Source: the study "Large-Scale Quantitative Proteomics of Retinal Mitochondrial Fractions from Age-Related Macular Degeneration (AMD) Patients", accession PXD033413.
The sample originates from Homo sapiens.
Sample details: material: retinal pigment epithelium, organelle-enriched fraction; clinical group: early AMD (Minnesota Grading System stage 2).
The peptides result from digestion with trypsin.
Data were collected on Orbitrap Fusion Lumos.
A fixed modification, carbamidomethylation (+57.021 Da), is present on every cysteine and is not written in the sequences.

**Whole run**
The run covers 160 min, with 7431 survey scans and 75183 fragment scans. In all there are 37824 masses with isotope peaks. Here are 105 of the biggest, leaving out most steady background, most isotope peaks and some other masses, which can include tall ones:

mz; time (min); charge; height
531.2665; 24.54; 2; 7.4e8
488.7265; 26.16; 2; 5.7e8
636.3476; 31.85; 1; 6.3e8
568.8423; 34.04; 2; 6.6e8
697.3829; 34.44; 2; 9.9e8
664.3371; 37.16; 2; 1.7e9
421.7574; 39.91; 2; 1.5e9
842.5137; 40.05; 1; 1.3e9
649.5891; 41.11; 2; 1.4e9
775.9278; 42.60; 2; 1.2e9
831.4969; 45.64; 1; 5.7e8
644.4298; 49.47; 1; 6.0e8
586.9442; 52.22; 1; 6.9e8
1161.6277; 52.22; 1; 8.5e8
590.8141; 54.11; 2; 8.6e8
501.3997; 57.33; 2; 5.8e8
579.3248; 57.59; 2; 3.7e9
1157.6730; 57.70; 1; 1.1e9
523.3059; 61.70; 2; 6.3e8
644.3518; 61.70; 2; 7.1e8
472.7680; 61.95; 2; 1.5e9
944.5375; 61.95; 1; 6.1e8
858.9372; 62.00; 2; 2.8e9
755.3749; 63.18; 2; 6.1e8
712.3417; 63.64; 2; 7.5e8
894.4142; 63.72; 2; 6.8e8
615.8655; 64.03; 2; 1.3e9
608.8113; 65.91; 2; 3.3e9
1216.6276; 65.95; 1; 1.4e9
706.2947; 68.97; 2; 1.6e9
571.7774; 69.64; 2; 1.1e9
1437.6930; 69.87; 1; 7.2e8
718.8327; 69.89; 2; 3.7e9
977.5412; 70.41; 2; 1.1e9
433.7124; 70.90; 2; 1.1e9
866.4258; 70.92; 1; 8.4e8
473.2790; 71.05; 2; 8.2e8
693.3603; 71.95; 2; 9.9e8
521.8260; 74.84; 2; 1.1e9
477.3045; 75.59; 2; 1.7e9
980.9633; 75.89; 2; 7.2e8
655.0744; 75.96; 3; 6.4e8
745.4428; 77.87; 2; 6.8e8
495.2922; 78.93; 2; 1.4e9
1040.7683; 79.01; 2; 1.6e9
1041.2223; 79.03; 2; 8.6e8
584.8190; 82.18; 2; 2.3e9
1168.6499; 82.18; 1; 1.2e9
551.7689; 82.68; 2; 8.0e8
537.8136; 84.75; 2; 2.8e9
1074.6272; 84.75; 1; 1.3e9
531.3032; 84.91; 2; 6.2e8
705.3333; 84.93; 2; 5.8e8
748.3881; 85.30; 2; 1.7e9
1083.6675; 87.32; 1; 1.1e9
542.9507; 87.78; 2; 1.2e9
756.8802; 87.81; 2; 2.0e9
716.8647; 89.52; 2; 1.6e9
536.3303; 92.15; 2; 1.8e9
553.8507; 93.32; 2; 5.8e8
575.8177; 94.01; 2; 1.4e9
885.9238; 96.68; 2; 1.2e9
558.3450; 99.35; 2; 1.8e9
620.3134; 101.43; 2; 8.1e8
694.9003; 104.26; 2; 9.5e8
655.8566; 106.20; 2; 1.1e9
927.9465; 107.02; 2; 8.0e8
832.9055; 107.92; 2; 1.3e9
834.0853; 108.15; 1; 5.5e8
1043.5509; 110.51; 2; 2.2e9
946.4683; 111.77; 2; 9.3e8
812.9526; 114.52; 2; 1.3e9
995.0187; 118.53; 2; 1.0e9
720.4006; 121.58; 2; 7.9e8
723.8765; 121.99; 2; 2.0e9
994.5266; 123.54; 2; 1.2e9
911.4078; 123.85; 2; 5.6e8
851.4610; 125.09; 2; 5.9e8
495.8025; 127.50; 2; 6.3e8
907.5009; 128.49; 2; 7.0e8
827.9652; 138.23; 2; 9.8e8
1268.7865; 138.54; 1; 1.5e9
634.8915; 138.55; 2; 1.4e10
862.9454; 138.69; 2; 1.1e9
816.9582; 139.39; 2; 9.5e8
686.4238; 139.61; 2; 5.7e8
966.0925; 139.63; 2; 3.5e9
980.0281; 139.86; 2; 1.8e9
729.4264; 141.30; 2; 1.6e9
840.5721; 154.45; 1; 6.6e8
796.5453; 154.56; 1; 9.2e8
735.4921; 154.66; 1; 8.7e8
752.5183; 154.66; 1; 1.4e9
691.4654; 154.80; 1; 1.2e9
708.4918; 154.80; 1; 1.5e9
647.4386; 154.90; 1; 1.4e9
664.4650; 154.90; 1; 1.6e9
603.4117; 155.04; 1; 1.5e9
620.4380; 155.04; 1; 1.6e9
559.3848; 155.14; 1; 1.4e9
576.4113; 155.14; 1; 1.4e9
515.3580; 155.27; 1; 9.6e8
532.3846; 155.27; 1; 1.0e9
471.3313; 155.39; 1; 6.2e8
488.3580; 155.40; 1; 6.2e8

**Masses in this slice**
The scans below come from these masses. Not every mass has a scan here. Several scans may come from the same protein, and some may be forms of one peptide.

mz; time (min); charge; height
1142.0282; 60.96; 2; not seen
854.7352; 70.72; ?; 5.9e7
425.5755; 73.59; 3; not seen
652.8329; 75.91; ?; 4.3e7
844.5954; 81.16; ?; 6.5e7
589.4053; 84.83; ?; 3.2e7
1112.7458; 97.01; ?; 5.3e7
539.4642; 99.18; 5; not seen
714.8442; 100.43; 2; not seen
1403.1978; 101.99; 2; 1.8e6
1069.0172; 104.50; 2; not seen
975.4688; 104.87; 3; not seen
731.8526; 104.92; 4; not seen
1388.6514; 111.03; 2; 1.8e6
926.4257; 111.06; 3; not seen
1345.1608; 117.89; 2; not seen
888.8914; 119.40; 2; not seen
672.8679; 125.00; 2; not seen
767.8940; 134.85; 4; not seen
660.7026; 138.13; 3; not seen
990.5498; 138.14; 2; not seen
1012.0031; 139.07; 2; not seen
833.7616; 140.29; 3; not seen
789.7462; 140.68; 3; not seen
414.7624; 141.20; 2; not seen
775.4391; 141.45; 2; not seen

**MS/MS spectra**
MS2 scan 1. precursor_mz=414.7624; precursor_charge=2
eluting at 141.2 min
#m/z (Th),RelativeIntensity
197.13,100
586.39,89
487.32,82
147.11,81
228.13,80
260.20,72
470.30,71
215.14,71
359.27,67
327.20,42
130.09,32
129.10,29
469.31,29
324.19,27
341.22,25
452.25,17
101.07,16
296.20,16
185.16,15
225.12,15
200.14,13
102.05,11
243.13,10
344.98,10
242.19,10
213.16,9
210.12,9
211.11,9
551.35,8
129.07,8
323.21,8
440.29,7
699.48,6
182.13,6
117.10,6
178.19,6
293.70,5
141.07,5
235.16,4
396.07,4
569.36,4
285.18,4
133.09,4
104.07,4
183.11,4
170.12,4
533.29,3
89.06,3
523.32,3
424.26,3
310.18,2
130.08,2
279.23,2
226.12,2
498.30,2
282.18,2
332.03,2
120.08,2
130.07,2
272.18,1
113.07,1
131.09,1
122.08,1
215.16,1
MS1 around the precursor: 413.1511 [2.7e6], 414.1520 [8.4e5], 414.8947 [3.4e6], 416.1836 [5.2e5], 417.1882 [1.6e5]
Fragment matches:
y1 +K: 147.11
y2 +L: 260.20
y3 +V: 359.27
y4 +Q: 487.32
y5 +V: 586.39
y5++: 293.70
y6 +L: 699.48
b2 +EL: 243.13
y1-H2O: 129.10
y1-NH3: 130.09
y2-H2O: 242.19
y4-H2O: 469.31
y4-NH3: 470.30
y5-NH3: 569.36
y5-NH3++: 285.18
b2-H2O: 225.12
b3-H2O: 324.19
b4-H2O: 452.25
a1: 102.05
a2: 215.14
int LV-CO: 185.16
int VQ-CO: 200.14
int LV: 213.16
int VQ: 228.13
int VQV: 327.20
int LVQ: 341.22
int LVQV: 440.29
Q immonium: 101.07
y1-NH3 isotope: 131.09
Candidate: ELVQVLK
Confidence in the match: secure
Could also be: none
Protein: NADH dehydrogenase [ubiquinone] 1 alpha subcomplex subunit 12 (NDUFA12, Q9UI09)

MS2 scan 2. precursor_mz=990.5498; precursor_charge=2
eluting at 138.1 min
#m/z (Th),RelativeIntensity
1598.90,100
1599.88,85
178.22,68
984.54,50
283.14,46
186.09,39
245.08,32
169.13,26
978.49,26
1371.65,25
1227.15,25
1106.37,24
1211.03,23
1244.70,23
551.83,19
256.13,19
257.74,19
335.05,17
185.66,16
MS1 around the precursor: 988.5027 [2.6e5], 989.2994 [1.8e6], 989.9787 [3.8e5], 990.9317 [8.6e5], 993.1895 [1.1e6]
Fragment matches:
y8: 984.54
y10 +FL: 1244.70
y14: 1598.90
b2 +AN: 186.09
b3 +P: 283.14
int PAS: 256.13
Candidate: ANPVPASVFLPLYHDLVK
Confidence in the match: probable
Could also be: none
Protein: Protein FAM161A (FAM161A, Q3B820)

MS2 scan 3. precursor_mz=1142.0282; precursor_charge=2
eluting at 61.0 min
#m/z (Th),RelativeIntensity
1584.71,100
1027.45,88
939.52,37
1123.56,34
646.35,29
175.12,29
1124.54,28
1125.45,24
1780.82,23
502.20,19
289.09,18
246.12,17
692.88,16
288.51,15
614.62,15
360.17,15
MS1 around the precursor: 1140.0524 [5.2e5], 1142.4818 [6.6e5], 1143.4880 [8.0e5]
Fragment matches:
y1 +R: 175.12
y6: 646.35
y9 +PPV: 939.52
y14: 1584.71
y16 +PV: 1780.82
b3 +CAG: 289.09
b5 +VN: 502.20
Candidate: CAGVNPVPCNCNPPVPTVSSR picked at isotope +1
Confidence in the match: probable
Could also be: none
Protein: Protein FAM161A (FAM161A, Q3B820)

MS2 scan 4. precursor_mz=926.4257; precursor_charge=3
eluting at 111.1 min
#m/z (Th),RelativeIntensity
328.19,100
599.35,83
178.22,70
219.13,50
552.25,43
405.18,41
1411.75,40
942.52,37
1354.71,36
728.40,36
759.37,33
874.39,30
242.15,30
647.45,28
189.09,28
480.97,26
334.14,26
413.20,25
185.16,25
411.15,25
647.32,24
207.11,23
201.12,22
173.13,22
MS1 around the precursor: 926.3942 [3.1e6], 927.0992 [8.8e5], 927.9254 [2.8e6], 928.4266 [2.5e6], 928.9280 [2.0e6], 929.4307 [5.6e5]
Fragment matches:
y2 +SL: 219.13
b7: 759.37
b8 +D: 874.39
b11++ +GTA: 552.25
y2-H2O: 201.12
Candidate: DKEAMALDGTAYQGSSSTCILQETSL picked at isotope +1
Confidence in the match: uncertain
Could also be: none
Protein: Sodium-dependent multivitamin transporter (SLC5A6, Q9Y289), if the peptide is right

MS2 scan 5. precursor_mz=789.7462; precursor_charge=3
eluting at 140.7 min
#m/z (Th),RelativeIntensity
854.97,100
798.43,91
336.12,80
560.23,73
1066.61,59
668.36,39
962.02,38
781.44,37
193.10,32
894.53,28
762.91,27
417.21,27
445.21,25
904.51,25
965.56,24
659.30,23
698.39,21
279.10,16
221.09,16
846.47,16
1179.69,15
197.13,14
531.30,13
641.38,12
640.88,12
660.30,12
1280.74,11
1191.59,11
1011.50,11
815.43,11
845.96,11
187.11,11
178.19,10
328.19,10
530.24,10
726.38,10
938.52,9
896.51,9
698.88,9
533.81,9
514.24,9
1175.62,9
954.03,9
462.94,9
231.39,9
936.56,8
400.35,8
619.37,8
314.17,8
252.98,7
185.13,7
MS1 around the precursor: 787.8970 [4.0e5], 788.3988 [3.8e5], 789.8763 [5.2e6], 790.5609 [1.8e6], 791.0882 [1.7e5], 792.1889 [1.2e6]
Fragment matches:
y4: 531.30
y5 +H: 668.36
y6 +L: 781.44
y7 +L: 894.53
y8 +A: 965.56
y9 +T: 1066.61
y9++: 533.81
y10 +I: 1179.69
y11 +T: 1280.74
y11++: 640.88
y12++ +D: 698.39
y13++ +E: 762.91
y14++ +A: 798.43
y15++ +L: 854.97
y16++ +V: 904.51
y17++ +D: 962.02
b4: 445.21
b5 +D: 560.23
b6 +V: 659.30
y15-H2O++: 845.96
a2: 197.13
a4: 417.21
int LA: 185.13
int GY-CO: 193.10
int GY: 221.09
int YD: 279.10
int LAE: 314.17
int DVL: 328.19
int GYD: 336.12
y11++ isotope: 641.38
y15-H2O++ isotope: 846.47
Candidate: (-17.03)-QIGYDVLAEDTITALLHNNRK
Confidence in the match: secure
Could also be: none
Protein: Inositol 1,4,5-trisphosphate-gated calcium channel ITPR1 (ITPR1, Q14643)

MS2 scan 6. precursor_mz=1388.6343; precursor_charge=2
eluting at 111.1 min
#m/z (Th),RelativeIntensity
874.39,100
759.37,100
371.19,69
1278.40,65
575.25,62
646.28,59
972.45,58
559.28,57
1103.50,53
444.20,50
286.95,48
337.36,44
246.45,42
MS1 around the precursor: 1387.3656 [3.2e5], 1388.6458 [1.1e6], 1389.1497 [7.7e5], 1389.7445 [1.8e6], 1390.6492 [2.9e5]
Fragment matches:
b5: 575.25
b6 +A: 646.28
b7 +L: 759.37
b8 +D: 874.39
b11 +GTA: 1103.50
y5-H2O: 559.28
int LQE: 371.19
Candidate: DKEAMALDGTAYQGSSSTCILQETSL
Confidence in the match: uncertain
Could also be: none
Protein: Sodium-dependent multivitamin transporter (SLC5A6, Q9Y289), if the peptide is right

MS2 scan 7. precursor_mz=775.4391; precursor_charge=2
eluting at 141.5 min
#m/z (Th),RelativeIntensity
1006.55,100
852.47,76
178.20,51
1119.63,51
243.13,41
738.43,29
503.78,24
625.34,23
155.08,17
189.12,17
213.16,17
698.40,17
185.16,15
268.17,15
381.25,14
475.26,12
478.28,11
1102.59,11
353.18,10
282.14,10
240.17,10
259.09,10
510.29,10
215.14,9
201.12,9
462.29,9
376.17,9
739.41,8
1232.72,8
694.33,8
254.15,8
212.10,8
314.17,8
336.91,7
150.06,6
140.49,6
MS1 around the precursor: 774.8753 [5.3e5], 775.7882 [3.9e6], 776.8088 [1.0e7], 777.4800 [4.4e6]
Fragment matches:
y2 +AV: 189.12
y7: 698.40
b4: 478.28
b5 +F: 625.34
b6 +L: 738.43
b7 +N: 852.47
b8++ +P: 475.26
b9 +G: 1006.55
b9++: 503.78
b10 +I: 1119.63
b11 +L: 1232.72
b10-NH3: 1102.59
int PG: 155.08
int NP: 212.10
int LE-CO: 215.14
int LE: 243.13
int PGI: 268.17
int LEA: 314.17
int PGIL: 381.25
int PGILE: 510.29
Candidate: HINLFLNPGILEAV
Confidence in the match: secure
Could also be: none
Protein: Inositol 1,4,5-trisphosphate-gated calcium channel ITPR1 (ITPR1, Q14643)

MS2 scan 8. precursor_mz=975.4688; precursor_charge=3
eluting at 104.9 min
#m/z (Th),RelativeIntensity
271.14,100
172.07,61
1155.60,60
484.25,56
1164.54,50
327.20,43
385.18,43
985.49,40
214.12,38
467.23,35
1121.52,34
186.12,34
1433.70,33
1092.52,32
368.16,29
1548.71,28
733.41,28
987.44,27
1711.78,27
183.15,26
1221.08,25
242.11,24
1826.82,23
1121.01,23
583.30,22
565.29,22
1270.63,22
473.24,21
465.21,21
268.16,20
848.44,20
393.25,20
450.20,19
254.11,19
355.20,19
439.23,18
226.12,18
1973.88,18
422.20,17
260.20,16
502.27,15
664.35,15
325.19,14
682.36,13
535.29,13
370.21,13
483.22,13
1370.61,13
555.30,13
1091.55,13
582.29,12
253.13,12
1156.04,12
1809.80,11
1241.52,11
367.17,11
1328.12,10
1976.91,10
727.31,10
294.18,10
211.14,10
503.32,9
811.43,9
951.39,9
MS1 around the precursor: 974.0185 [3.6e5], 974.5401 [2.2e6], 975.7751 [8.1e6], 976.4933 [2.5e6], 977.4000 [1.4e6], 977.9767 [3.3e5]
Fragment matches:
y2 +IK: 260.20
y4 +DK: 503.32
y6 +TE: 733.41
y7 +D: 848.44
y8 +H: 985.49
y10 +GL: 1155.60
y11 +D: 1270.63
y12 +Y: 1433.70
y13 +D: 1548.71
y14 +Y: 1711.78
y16 +FD: 1973.88
y16++: 987.44
y18++ +PI: 1092.52
y19++ +G: 1121.01
y20++ +S: 1164.54
y21++ +I: 1221.08
b2 +NG: 172.07
b3 +V: 271.14
b4 +N: 385.18
b5 +V: 484.25
b17: 1826.82
y20-NH3++: 1156.04
b3-H2O: 253.13
b3-NH3: 254.11
b4-H2O: 367.17
b4-NH3: 368.16
b5-NH3: 467.23
b17-NH3: 1809.80
int PI-CO: 183.15
int VN-CO: 186.12
int PI: 211.14
int VN: 214.12
int SGP: 242.11
int GPI: 268.16
int NVI: 327.20
int ISGP: 355.20
int GVNV: 370.21
int PIFD: 473.24
y19++ isotope: 1121.52
Candidate: NGVNVISGPIFDYDYDGLHDTEDKIK
Confidence in the match: secure
Could also be: none
Protein: Autotaxin (ENPP2, Q13822)

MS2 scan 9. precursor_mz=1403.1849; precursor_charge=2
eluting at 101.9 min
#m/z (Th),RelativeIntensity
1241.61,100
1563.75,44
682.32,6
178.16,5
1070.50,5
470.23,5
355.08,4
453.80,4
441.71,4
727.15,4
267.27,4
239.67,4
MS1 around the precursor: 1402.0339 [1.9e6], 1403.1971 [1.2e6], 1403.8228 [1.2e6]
Fragment matches: none made
Candidate: no peptide assigned

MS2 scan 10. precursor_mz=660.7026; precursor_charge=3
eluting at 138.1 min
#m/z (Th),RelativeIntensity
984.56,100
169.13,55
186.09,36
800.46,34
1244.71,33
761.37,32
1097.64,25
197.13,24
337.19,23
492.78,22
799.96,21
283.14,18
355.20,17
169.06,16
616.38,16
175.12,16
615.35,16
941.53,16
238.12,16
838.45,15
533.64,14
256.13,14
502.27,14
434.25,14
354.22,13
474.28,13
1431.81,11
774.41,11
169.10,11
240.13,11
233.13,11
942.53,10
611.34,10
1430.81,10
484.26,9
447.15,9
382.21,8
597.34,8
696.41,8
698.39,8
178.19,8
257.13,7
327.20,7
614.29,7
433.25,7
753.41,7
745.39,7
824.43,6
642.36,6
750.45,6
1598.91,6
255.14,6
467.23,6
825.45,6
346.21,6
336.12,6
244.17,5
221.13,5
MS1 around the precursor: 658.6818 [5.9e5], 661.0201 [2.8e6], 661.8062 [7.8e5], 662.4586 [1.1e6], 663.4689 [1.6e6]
Same neutral mass as scan 2, at another charge and at about the same time. Recurring here: that scan's b2, b3, y8, y10 and y14.
Fragment matches:
y5: 611.34
y6 +Y: 774.41
y8 +PL: 984.56
y8++: 492.78
y9 +L: 1097.64
y10 +F: 1244.71
y12 +SV: 1430.81
y14 +PA: 1598.91
y14++: 799.96
b2 +AN: 186.09
b3 +P: 283.14
b4 +V: 382.21
y8-NH3++: 484.26
b2-NH3: 169.06
b14-NH3++: 745.39
a3: 255.14
a4: 354.22
int PAS-H2O: 238.12
int PAS: 256.13
int VPAS: 355.20
int PASVF: 502.27
y14++ isotope: 800.46
y12 isotope: 1431.81
Candidate: ANPVPASVFLPLYHDLVK
Confidence in the match: secure
Could also be: none
Protein: Protein FAM161A (FAM161A, Q3B820)

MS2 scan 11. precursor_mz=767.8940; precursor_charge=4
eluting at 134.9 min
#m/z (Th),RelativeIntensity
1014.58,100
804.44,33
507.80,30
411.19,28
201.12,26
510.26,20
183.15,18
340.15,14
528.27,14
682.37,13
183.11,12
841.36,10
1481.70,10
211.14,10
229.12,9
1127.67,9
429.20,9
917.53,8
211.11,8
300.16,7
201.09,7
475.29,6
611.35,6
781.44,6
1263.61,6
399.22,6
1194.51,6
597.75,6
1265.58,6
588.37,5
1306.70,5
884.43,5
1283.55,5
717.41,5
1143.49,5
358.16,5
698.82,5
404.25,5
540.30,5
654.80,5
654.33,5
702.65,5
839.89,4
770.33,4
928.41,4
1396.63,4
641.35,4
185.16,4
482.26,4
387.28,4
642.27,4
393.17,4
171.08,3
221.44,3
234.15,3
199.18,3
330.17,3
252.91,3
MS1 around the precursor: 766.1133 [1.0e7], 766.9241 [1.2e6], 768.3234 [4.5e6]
Fragment matches:
y2 +SK: 234.15
y4 +AV: 404.25
y5 +A: 475.29
y6 +I: 588.37
y7 +E: 717.41
y8 +S: 804.44
y9 +I: 917.53
y10 +P: 1014.58
y10++: 507.80
y11 +L: 1127.67
b2 +EV: 229.12
b3 +E: 358.16
b4 +A: 429.20
b5 +V: 528.27
b6 +I: 641.35
b11: 1263.61
b13 +FA: 1481.70
b2-H2O: 211.11
b3-H2O: 340.15
b4-H2O: 411.19
b5-H2O: 510.26
a2: 201.12
a3: 330.17
int IP-CO: 183.15
int EA: 201.09
int IP: 211.14
int VEA: 300.16
int VEAV: 399.22
int PISEI: 540.30
int PDHCIF: 770.33
Candidate: EVEAVIPDHCIFASNTSALPISEIAAVSK
Confidence in the match: secure
Could also be: none
Protein: Trifunctional enzyme subunit alpha, mitochondrial (HADHA, P40939)

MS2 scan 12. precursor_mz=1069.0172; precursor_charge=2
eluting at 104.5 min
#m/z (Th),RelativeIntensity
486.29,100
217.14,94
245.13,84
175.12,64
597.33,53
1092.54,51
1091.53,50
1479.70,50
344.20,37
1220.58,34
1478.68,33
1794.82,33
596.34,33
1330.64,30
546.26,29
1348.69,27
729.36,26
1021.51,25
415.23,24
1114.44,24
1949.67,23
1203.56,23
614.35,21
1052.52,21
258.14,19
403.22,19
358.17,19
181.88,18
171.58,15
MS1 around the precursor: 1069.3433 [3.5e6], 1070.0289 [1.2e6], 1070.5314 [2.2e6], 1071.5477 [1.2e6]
Fragment matches:
y4: 486.29
y5 +Q: 614.35
y9: 1091.53
y12 +MQQ: 1478.68
b2 +MI: 245.13
b3 +V: 344.20
b5 +SD: 546.26
y2-H2O: 258.14
y5-H2O: 596.34
a2: 217.14
y9 isotope: 1092.54
Candidate: MIVSDIMQQAQYDQPLEK
Confidence in the match: probable
Could also be: none
Protein: A-kinase anchor protein 10, mitochondrial (AKAP10, O43572)

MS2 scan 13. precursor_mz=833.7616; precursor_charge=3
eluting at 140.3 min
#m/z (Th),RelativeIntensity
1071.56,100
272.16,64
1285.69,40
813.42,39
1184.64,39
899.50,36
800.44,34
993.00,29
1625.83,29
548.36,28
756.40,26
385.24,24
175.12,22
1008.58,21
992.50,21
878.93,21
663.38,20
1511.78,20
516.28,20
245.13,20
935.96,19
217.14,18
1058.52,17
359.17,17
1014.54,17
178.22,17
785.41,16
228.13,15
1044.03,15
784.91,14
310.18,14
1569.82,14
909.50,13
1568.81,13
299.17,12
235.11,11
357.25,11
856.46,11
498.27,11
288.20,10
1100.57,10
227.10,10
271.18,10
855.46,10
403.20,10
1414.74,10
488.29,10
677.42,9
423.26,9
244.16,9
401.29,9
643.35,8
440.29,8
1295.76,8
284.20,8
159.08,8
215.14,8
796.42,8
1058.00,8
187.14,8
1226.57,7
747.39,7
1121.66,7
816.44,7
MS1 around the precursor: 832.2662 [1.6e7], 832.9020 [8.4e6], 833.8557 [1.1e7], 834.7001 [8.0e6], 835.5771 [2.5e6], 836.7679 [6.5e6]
Fragment matches:
y1 +R: 175.12
y2 +L: 288.20
y3 +L: 401.29
y4 +F: 548.36
y5 +D: 663.38
y6 +H: 800.44
y7 +V: 899.50
y8 +D: 1014.54
y9 +G: 1071.56
y10 +L: 1184.64
y11 +T: 1285.69
y11++: 643.35
y12 +E: 1414.74
y13 +P: 1511.78
y13++: 756.40
y14 +G: 1568.81
y14++: 784.91
y15 +G: 1625.83
y15++: 813.42
y16++ +M: 878.93
y17++ +N: 935.96
y18++ +L: 992.50
b2 +TG: 159.08
b3 +I: 272.16
b4 +L: 385.24
b5 +M: 516.28
y2-NH3: 271.18
y13-H2O++: 747.39
b5-H2O: 498.27
a3: 244.16
a4: 357.25
a5: 488.29
int TL-CO: 187.14
int TL: 215.14
int LM-CO: 217.14
int PE: 227.10
int LN: 228.13
int LM: 245.13
int GIL: 284.20
int MLN: 359.17
y14++ isotope: 785.41
y18++ isotope: 993.00
y14 isotope: 1569.82
Candidate: TGILMLNMGGPETLGDVHDFLLR
Confidence in the match: secure
Could also be: none
Protein: Ferrochelatase, mitochondrial (FECH, P22830)

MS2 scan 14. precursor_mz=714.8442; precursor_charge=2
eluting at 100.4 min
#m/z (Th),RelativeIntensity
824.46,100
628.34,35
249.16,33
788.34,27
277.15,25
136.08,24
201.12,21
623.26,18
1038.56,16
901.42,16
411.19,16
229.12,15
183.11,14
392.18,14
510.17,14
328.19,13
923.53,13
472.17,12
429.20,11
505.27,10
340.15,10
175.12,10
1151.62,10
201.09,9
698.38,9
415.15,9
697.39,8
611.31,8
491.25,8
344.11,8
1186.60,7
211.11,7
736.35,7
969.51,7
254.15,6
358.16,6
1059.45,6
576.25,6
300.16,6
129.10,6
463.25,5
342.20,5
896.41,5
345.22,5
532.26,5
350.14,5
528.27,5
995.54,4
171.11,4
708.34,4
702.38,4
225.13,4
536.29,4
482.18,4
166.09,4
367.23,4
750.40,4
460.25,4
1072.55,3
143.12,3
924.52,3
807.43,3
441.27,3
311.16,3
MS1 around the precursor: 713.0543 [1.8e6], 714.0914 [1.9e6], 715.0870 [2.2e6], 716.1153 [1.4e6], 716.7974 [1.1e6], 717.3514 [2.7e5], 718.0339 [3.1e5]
Against scan 11, this peptide measures about 1639.87 Da lighter. The peaks in common include scan 11's b2, b3, b4 and b5.
Fragment matches:
y1 +F: 166.09
y4 +HCI: 576.25
y6 +PD: 788.34
y7 +I: 901.42
b2 +EV: 229.12
b3 +E: 358.16
b4 +A: 429.20
b5 +V: 528.27
b2-H2O: 211.11
b3-H2O: 340.15
b4-H2O: 411.19
a2: 201.12
int VEA: 300.16
int PDH: 350.14
int PDHC: 510.17
int PDHCI: 623.26
Candidate: EVEAVIPDHCIF
Confidence in the match: secure
Could also be: none
Protein: Trifunctional enzyme subunit alpha, mitochondrial (HADHA, P40939)

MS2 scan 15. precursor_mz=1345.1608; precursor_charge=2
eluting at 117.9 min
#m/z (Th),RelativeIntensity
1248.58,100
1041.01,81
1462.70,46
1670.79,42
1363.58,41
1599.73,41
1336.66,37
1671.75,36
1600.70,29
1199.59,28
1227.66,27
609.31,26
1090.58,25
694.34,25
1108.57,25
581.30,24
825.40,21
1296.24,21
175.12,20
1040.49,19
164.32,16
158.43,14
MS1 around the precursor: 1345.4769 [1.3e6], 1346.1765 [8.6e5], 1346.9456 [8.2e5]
Fragment matches:
y1 +R: 175.12
y6: 694.34
y7 +M: 825.40
y11: 1248.58
y12 +D: 1363.58
y14 +HV: 1599.73
y15 +A: 1670.79
y19++: 1041.01
y22++ +FGL: 1199.59
b6: 609.31
b11: 1090.58
b12 +H: 1227.66
a6: 581.30
precursor-NH3++: 1336.66
Candidate: YGAFGLPITVAHVDGQTHMLFGSDR
Confidence in the match: probable
Could also be: none
Protein: Glutathione S-transferase kappa 1 (GSTK1, Q9Y2Q3)

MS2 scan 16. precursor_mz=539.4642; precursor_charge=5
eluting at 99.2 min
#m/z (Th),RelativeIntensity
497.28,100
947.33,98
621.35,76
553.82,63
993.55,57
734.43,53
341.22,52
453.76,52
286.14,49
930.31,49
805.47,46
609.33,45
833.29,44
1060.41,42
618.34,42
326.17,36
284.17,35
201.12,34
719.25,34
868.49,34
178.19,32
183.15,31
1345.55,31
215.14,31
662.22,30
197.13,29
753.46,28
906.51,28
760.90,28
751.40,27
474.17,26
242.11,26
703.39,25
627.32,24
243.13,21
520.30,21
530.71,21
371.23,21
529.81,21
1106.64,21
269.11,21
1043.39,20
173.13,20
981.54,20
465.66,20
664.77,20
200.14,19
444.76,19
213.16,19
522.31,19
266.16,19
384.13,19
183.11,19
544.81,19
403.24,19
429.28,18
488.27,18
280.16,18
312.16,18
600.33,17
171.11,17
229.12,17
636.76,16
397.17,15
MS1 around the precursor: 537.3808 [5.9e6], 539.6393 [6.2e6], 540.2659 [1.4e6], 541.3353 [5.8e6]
Fragment matches:
y2 +HK: 284.17
y4 +HV: 520.30
y5 +T: 621.35
y6 +I: 734.43
y7 +A: 805.47
y7++: 403.24
y8 +T: 906.51
y8++: 453.76
y9 +S: 993.55
y9++: 497.28
y10 +L: 1106.64
y10++: 553.82
y11++ +E: 618.34
y13++ +GL: 703.39
y14++ +D: 760.90
b2 +MH: 269.11
b3 +D: 384.13
b5 +YD: 662.22
b6 +G: 719.25
b7 +N: 833.29
b8 +N: 947.33
b8++: 474.17
b9 +L: 1060.41
b9++: 530.71
b12 +LDG: 1345.55
y2-H2O: 266.16
y8-H2O++: 444.76
y9-H2O++: 488.27
y10-H2O++: 544.81
y11-H2O++: 609.33
b8-NH3: 930.31
b8-NH3++: 465.66
b9-NH3: 1043.39
int GL: 171.11
int LS-CO: 173.13
int LS-H2O: 183.11
int IT-H2O: 197.13
int LS: 201.12
int IT: 215.14
int LD: 229.12
int LE: 243.13
int LDG: 286.14
int NLL: 341.22
Candidate: MHDYDGNNLLDGLELSTAITHVHK
Confidence in the match: secure
Could also be: none
Protein: Multiple coagulation factor deficiency protein 2 (MCFD2, Q8NI22)

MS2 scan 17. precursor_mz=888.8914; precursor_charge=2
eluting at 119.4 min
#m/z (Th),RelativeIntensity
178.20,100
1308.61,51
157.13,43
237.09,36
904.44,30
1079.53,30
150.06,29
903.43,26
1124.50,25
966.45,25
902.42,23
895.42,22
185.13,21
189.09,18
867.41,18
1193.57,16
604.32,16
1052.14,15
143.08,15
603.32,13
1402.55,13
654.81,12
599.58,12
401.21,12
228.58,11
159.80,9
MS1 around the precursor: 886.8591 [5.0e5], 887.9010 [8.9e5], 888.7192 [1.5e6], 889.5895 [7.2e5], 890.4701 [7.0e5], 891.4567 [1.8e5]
Fragment matches:
y1 +M: 150.06
y2 +S: 237.09
b2 +AI: 185.13
b4 +SE: 401.21
b8: 895.42
b9 +A: 966.45
b10 +L: 1079.53
b11 +N: 1193.57
b12 +D: 1308.61
b12++: 654.81
a2: 157.13
int TS: 189.09
Candidate: AISEELDHALNDMTSM
Confidence in the match: secure
Could also be: none
Protein: Isoform 10 of Tropomyosin alpha-1 chain (TPM1, P09493-10)

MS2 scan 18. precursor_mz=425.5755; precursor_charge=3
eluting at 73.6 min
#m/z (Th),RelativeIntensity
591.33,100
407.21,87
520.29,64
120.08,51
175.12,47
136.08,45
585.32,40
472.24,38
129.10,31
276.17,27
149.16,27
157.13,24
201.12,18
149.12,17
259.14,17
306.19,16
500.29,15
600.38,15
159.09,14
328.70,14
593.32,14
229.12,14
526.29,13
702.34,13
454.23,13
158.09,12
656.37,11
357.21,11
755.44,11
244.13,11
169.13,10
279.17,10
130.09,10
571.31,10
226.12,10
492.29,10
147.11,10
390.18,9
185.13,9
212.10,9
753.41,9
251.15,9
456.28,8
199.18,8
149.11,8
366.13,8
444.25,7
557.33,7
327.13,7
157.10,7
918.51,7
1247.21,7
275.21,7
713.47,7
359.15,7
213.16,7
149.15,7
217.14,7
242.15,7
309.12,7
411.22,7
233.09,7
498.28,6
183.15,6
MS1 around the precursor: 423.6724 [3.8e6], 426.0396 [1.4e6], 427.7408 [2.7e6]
Fragment matches:
y1 +R: 175.12
y2 +T: 276.17
y3 +M: 407.21
y4 +L: 520.29
y5 +A: 591.33
y8 +DIV: 918.51
b2 +LD: 229.12
b3 +K: 357.21
b4 +D: 472.24
b5 +I: 585.32
b7 +VA: 755.44
b9++ +LM: 500.29
y1-NH3: 158.09
y2-NH3: 259.14
y3-NH3: 390.18
b4-H2O: 454.23
a2: 201.12
a4: 444.25
a5: 557.33
int AL-CO: 157.13
int AL: 185.13
int IV: 213.16
int MT: 233.09
int DK: 244.13
int DKD: 359.15
int KDIV: 456.28
Candidate: LDKDIVALMTR
Confidence in the match: secure
Could also be: none
Protein: DNA topoisomerase 2-beta (TOP2B, Q02880)

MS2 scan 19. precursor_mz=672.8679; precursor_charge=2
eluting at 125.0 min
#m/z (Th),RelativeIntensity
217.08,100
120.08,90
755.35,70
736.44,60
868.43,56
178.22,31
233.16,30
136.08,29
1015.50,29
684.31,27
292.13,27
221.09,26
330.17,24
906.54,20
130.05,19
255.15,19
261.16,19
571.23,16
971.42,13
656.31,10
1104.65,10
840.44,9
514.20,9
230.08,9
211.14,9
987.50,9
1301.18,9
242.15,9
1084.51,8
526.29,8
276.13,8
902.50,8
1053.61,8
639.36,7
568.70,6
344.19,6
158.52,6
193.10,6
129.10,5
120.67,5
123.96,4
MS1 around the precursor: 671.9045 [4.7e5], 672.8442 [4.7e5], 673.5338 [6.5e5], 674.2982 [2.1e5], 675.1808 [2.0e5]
Fragment matches:
y2 +HV: 255.15
y5 +TVA: 526.29
y7 +PI: 736.44
y9 +GL: 906.54
y10 +F: 1053.61
b2 +YG: 221.09
b3 +A: 292.13
a2: 193.10
int GAF: 276.13
F immonium: 120.08
Y immonium: 136.08
Candidate: YGAFGLPITVAHV
Confidence in the match: secure
Could also be: none
Protein: Glutathione S-transferase kappa 1 (GSTK1, Q9Y2Q3)

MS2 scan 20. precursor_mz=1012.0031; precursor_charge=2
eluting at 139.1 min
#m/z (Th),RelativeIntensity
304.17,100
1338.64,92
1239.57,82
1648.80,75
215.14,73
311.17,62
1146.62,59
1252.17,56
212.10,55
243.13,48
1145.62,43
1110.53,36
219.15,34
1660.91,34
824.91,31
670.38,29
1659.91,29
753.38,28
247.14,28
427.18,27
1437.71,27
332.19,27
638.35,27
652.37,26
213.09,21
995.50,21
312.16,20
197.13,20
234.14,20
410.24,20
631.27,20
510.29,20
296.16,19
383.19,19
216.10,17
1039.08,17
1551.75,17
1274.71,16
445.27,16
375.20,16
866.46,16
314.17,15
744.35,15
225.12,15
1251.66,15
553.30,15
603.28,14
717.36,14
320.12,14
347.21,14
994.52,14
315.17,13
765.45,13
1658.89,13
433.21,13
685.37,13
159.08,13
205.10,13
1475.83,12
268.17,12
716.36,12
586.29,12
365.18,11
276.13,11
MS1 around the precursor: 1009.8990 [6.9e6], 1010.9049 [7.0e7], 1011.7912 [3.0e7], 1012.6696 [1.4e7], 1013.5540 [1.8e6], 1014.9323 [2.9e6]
Fragment matches:
y2 +SK: 234.14
y4 +YL: 510.29
y5 +Q: 638.35
y6 +D: 753.38
y7 +I: 866.46
y8 +E: 995.50
y9 +D: 1110.53
y10 +E: 1239.57
y11 +V: 1338.64
y12 +V: 1437.71
y13 +N: 1551.75
y14 +P: 1648.80
y14++: 824.91
b2 +VF: 247.14
b3 +G: 304.17
b4 +A: 375.20
b7 +PNV: 685.37
a2: 219.15
int FGA: 276.13
int PNV: 311.17
int PNVV: 410.24
Candidate: VFGAPNVVEDEIDQYLSK
Confidence in the match: secure
Could also be: none
Protein: Nuclear protein localization protein 4 homolog (NPLOC4, Q8TAT6)
Likely co-fragmented peptide: ELASQPDVDGFLVGGASLKPEFVDIINAK (3+), giving b2 243.13, b3 314.17, y3 332.19, y4 445.27, y10 1145.62

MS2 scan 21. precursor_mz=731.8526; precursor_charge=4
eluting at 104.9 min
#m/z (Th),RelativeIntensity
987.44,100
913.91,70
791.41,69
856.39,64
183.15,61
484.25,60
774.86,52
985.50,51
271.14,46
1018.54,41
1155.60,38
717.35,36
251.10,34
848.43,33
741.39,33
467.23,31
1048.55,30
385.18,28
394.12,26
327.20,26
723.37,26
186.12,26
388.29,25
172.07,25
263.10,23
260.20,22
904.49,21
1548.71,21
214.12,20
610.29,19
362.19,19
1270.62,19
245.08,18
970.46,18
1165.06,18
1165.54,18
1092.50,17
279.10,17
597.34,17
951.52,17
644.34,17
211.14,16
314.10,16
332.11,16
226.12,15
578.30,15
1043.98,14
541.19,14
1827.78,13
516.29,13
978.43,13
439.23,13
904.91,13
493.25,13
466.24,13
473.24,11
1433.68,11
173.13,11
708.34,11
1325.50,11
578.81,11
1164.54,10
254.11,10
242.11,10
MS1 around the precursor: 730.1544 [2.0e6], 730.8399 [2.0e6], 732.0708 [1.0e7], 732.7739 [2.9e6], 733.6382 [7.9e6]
Same neutral mass as scan 8, in a different charge state and at about the same time. The peaks in common include scan 8's y8, y10, y11, y12, y13, y16++, y18++ and y20++.
Fragment matches:
y2 +IK: 260.20
y3 +K: 388.29
y7: 848.43
y8 +H: 985.50
y8++: 493.25
y10 +GL: 1155.60
y10++: 578.30
y11 +D: 1270.62
y12 +Y: 1433.68
y12++: 717.35
y13 +D: 1548.71
y13++: 774.86
y14++ +Y: 856.39
y15++ +D: 913.91
y16++ +F: 987.44
y17++ +I: 1043.98
y18++ +P: 1092.50
y20++ +SG: 1164.54
b2 +NG: 172.07
b3 +V: 271.14
b4 +N: 385.18
b5 +V: 484.25
b6 +I: 597.34
b8 +SG: 741.39
b10 +PI: 951.52
y12-H2O++: 708.34
y15-H2O++: 904.91
y16-H2O++: 978.43
b3-NH3: 254.11
b5-H2O: 466.24
b5-NH3: 467.23
b8-H2O: 723.37
int PI-CO: 183.15
int VN-CO: 186.12
int PI: 211.14
int VN: 214.12
int SGP: 242.11
int ED: 245.08
int DY-CO: 251.10
int FD: 263.10
int DY: 279.10
int NVI: 327.20
int DYD: 394.12
int PIFD: 473.24
int FDYD: 541.19
Candidate: NGVNVISGPIFDYDYDGLHDTEDKIK
Confidence in the match: secure
Could also be: none
Protein: Autotaxin (ENPP2, Q13822)

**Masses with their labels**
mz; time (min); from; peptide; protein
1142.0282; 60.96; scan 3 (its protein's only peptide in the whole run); CAGVNPVPCNCNPPVPTVSSR picked at isotope +1; FAM161A (rests on one peptide)
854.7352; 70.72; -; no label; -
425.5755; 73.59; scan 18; LDKDIVALMTR; TOP2B
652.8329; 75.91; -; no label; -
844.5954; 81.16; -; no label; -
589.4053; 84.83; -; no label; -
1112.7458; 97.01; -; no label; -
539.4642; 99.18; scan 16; MHDYDGNNLLDGLELSTAITHVHK; MCFD2
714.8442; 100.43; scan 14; EVEAVIPDHCIF; HADHA
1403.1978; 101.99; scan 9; no label; -
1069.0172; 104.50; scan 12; MIVSDIMQQAQYDQPLEK; AKAP10
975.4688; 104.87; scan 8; NGVNVISGPIFDYDYDGLHDTEDKIK; ENPP2
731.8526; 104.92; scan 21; NGVNVISGPIFDYDYDGLHDTEDKIK; ENPP2
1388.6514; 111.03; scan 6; DKEAMALDGTAYQGSSSTCILQETSL (uncertain); SLC5A6, if the peptide is right
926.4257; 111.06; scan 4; DKEAMALDGTAYQGSSSTCILQETSL picked at isotope +1 (uncertain); SLC5A6, if the peptide is right
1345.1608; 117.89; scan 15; YGAFGLPITVAHVDGQTHMLFGSDR; GSTK1
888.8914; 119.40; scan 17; AISEELDHALNDMTSM; TPM1
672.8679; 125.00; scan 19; YGAFGLPITVAHV; GSTK1
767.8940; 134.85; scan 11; EVEAVIPDHCIFASNTSALPISEIAAVSK; HADHA
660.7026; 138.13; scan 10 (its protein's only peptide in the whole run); ANPVPASVFLPLYHDLVK; FAM161A (rests on one peptide)
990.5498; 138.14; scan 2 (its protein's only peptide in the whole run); ANPVPASVFLPLYHDLVK; FAM161A (rests on one peptide)
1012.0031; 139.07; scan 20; VFGAPNVVEDEIDQYLSK; NPLOC4
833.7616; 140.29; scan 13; TGILMLNMGGPETLGDVHDFLLR; FECH
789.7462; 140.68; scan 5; (-17.03)-QIGYDVLAEDTITALLHNNRK; ITPR1
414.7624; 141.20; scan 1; ELVQVLK; NDUFA12
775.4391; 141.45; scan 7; HINLFLNPGILEAV; ITPR1

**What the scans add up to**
- Scans 2, 3 and 10: 2 peptides of Protein FAM161A (FAM161A, Q3B820). These scans cover residues 284-301 and 501-521 of its 660 residues.
- Scans 5 and 7: 2 peptides of Inositol 1,4,5-trisphosphate-gated calcium channel ITPR1 (ITPR1, Q14643). These scans cover residues 584-604 and 1268-1281 of its 2758 residues.
- Scans 11 and 14: 2 peptides of Trifunctional enzyme subunit alpha, mitochondrial (HADHA, P40939). These scans cover residues 461-489 of its 763 residues.
- Scans 15 and 19: 2 peptides of Glutathione S-transferase kappa 1 (GSTK1, Q9Y2Q3). These scans cover residues 178-202 of its 226 residues.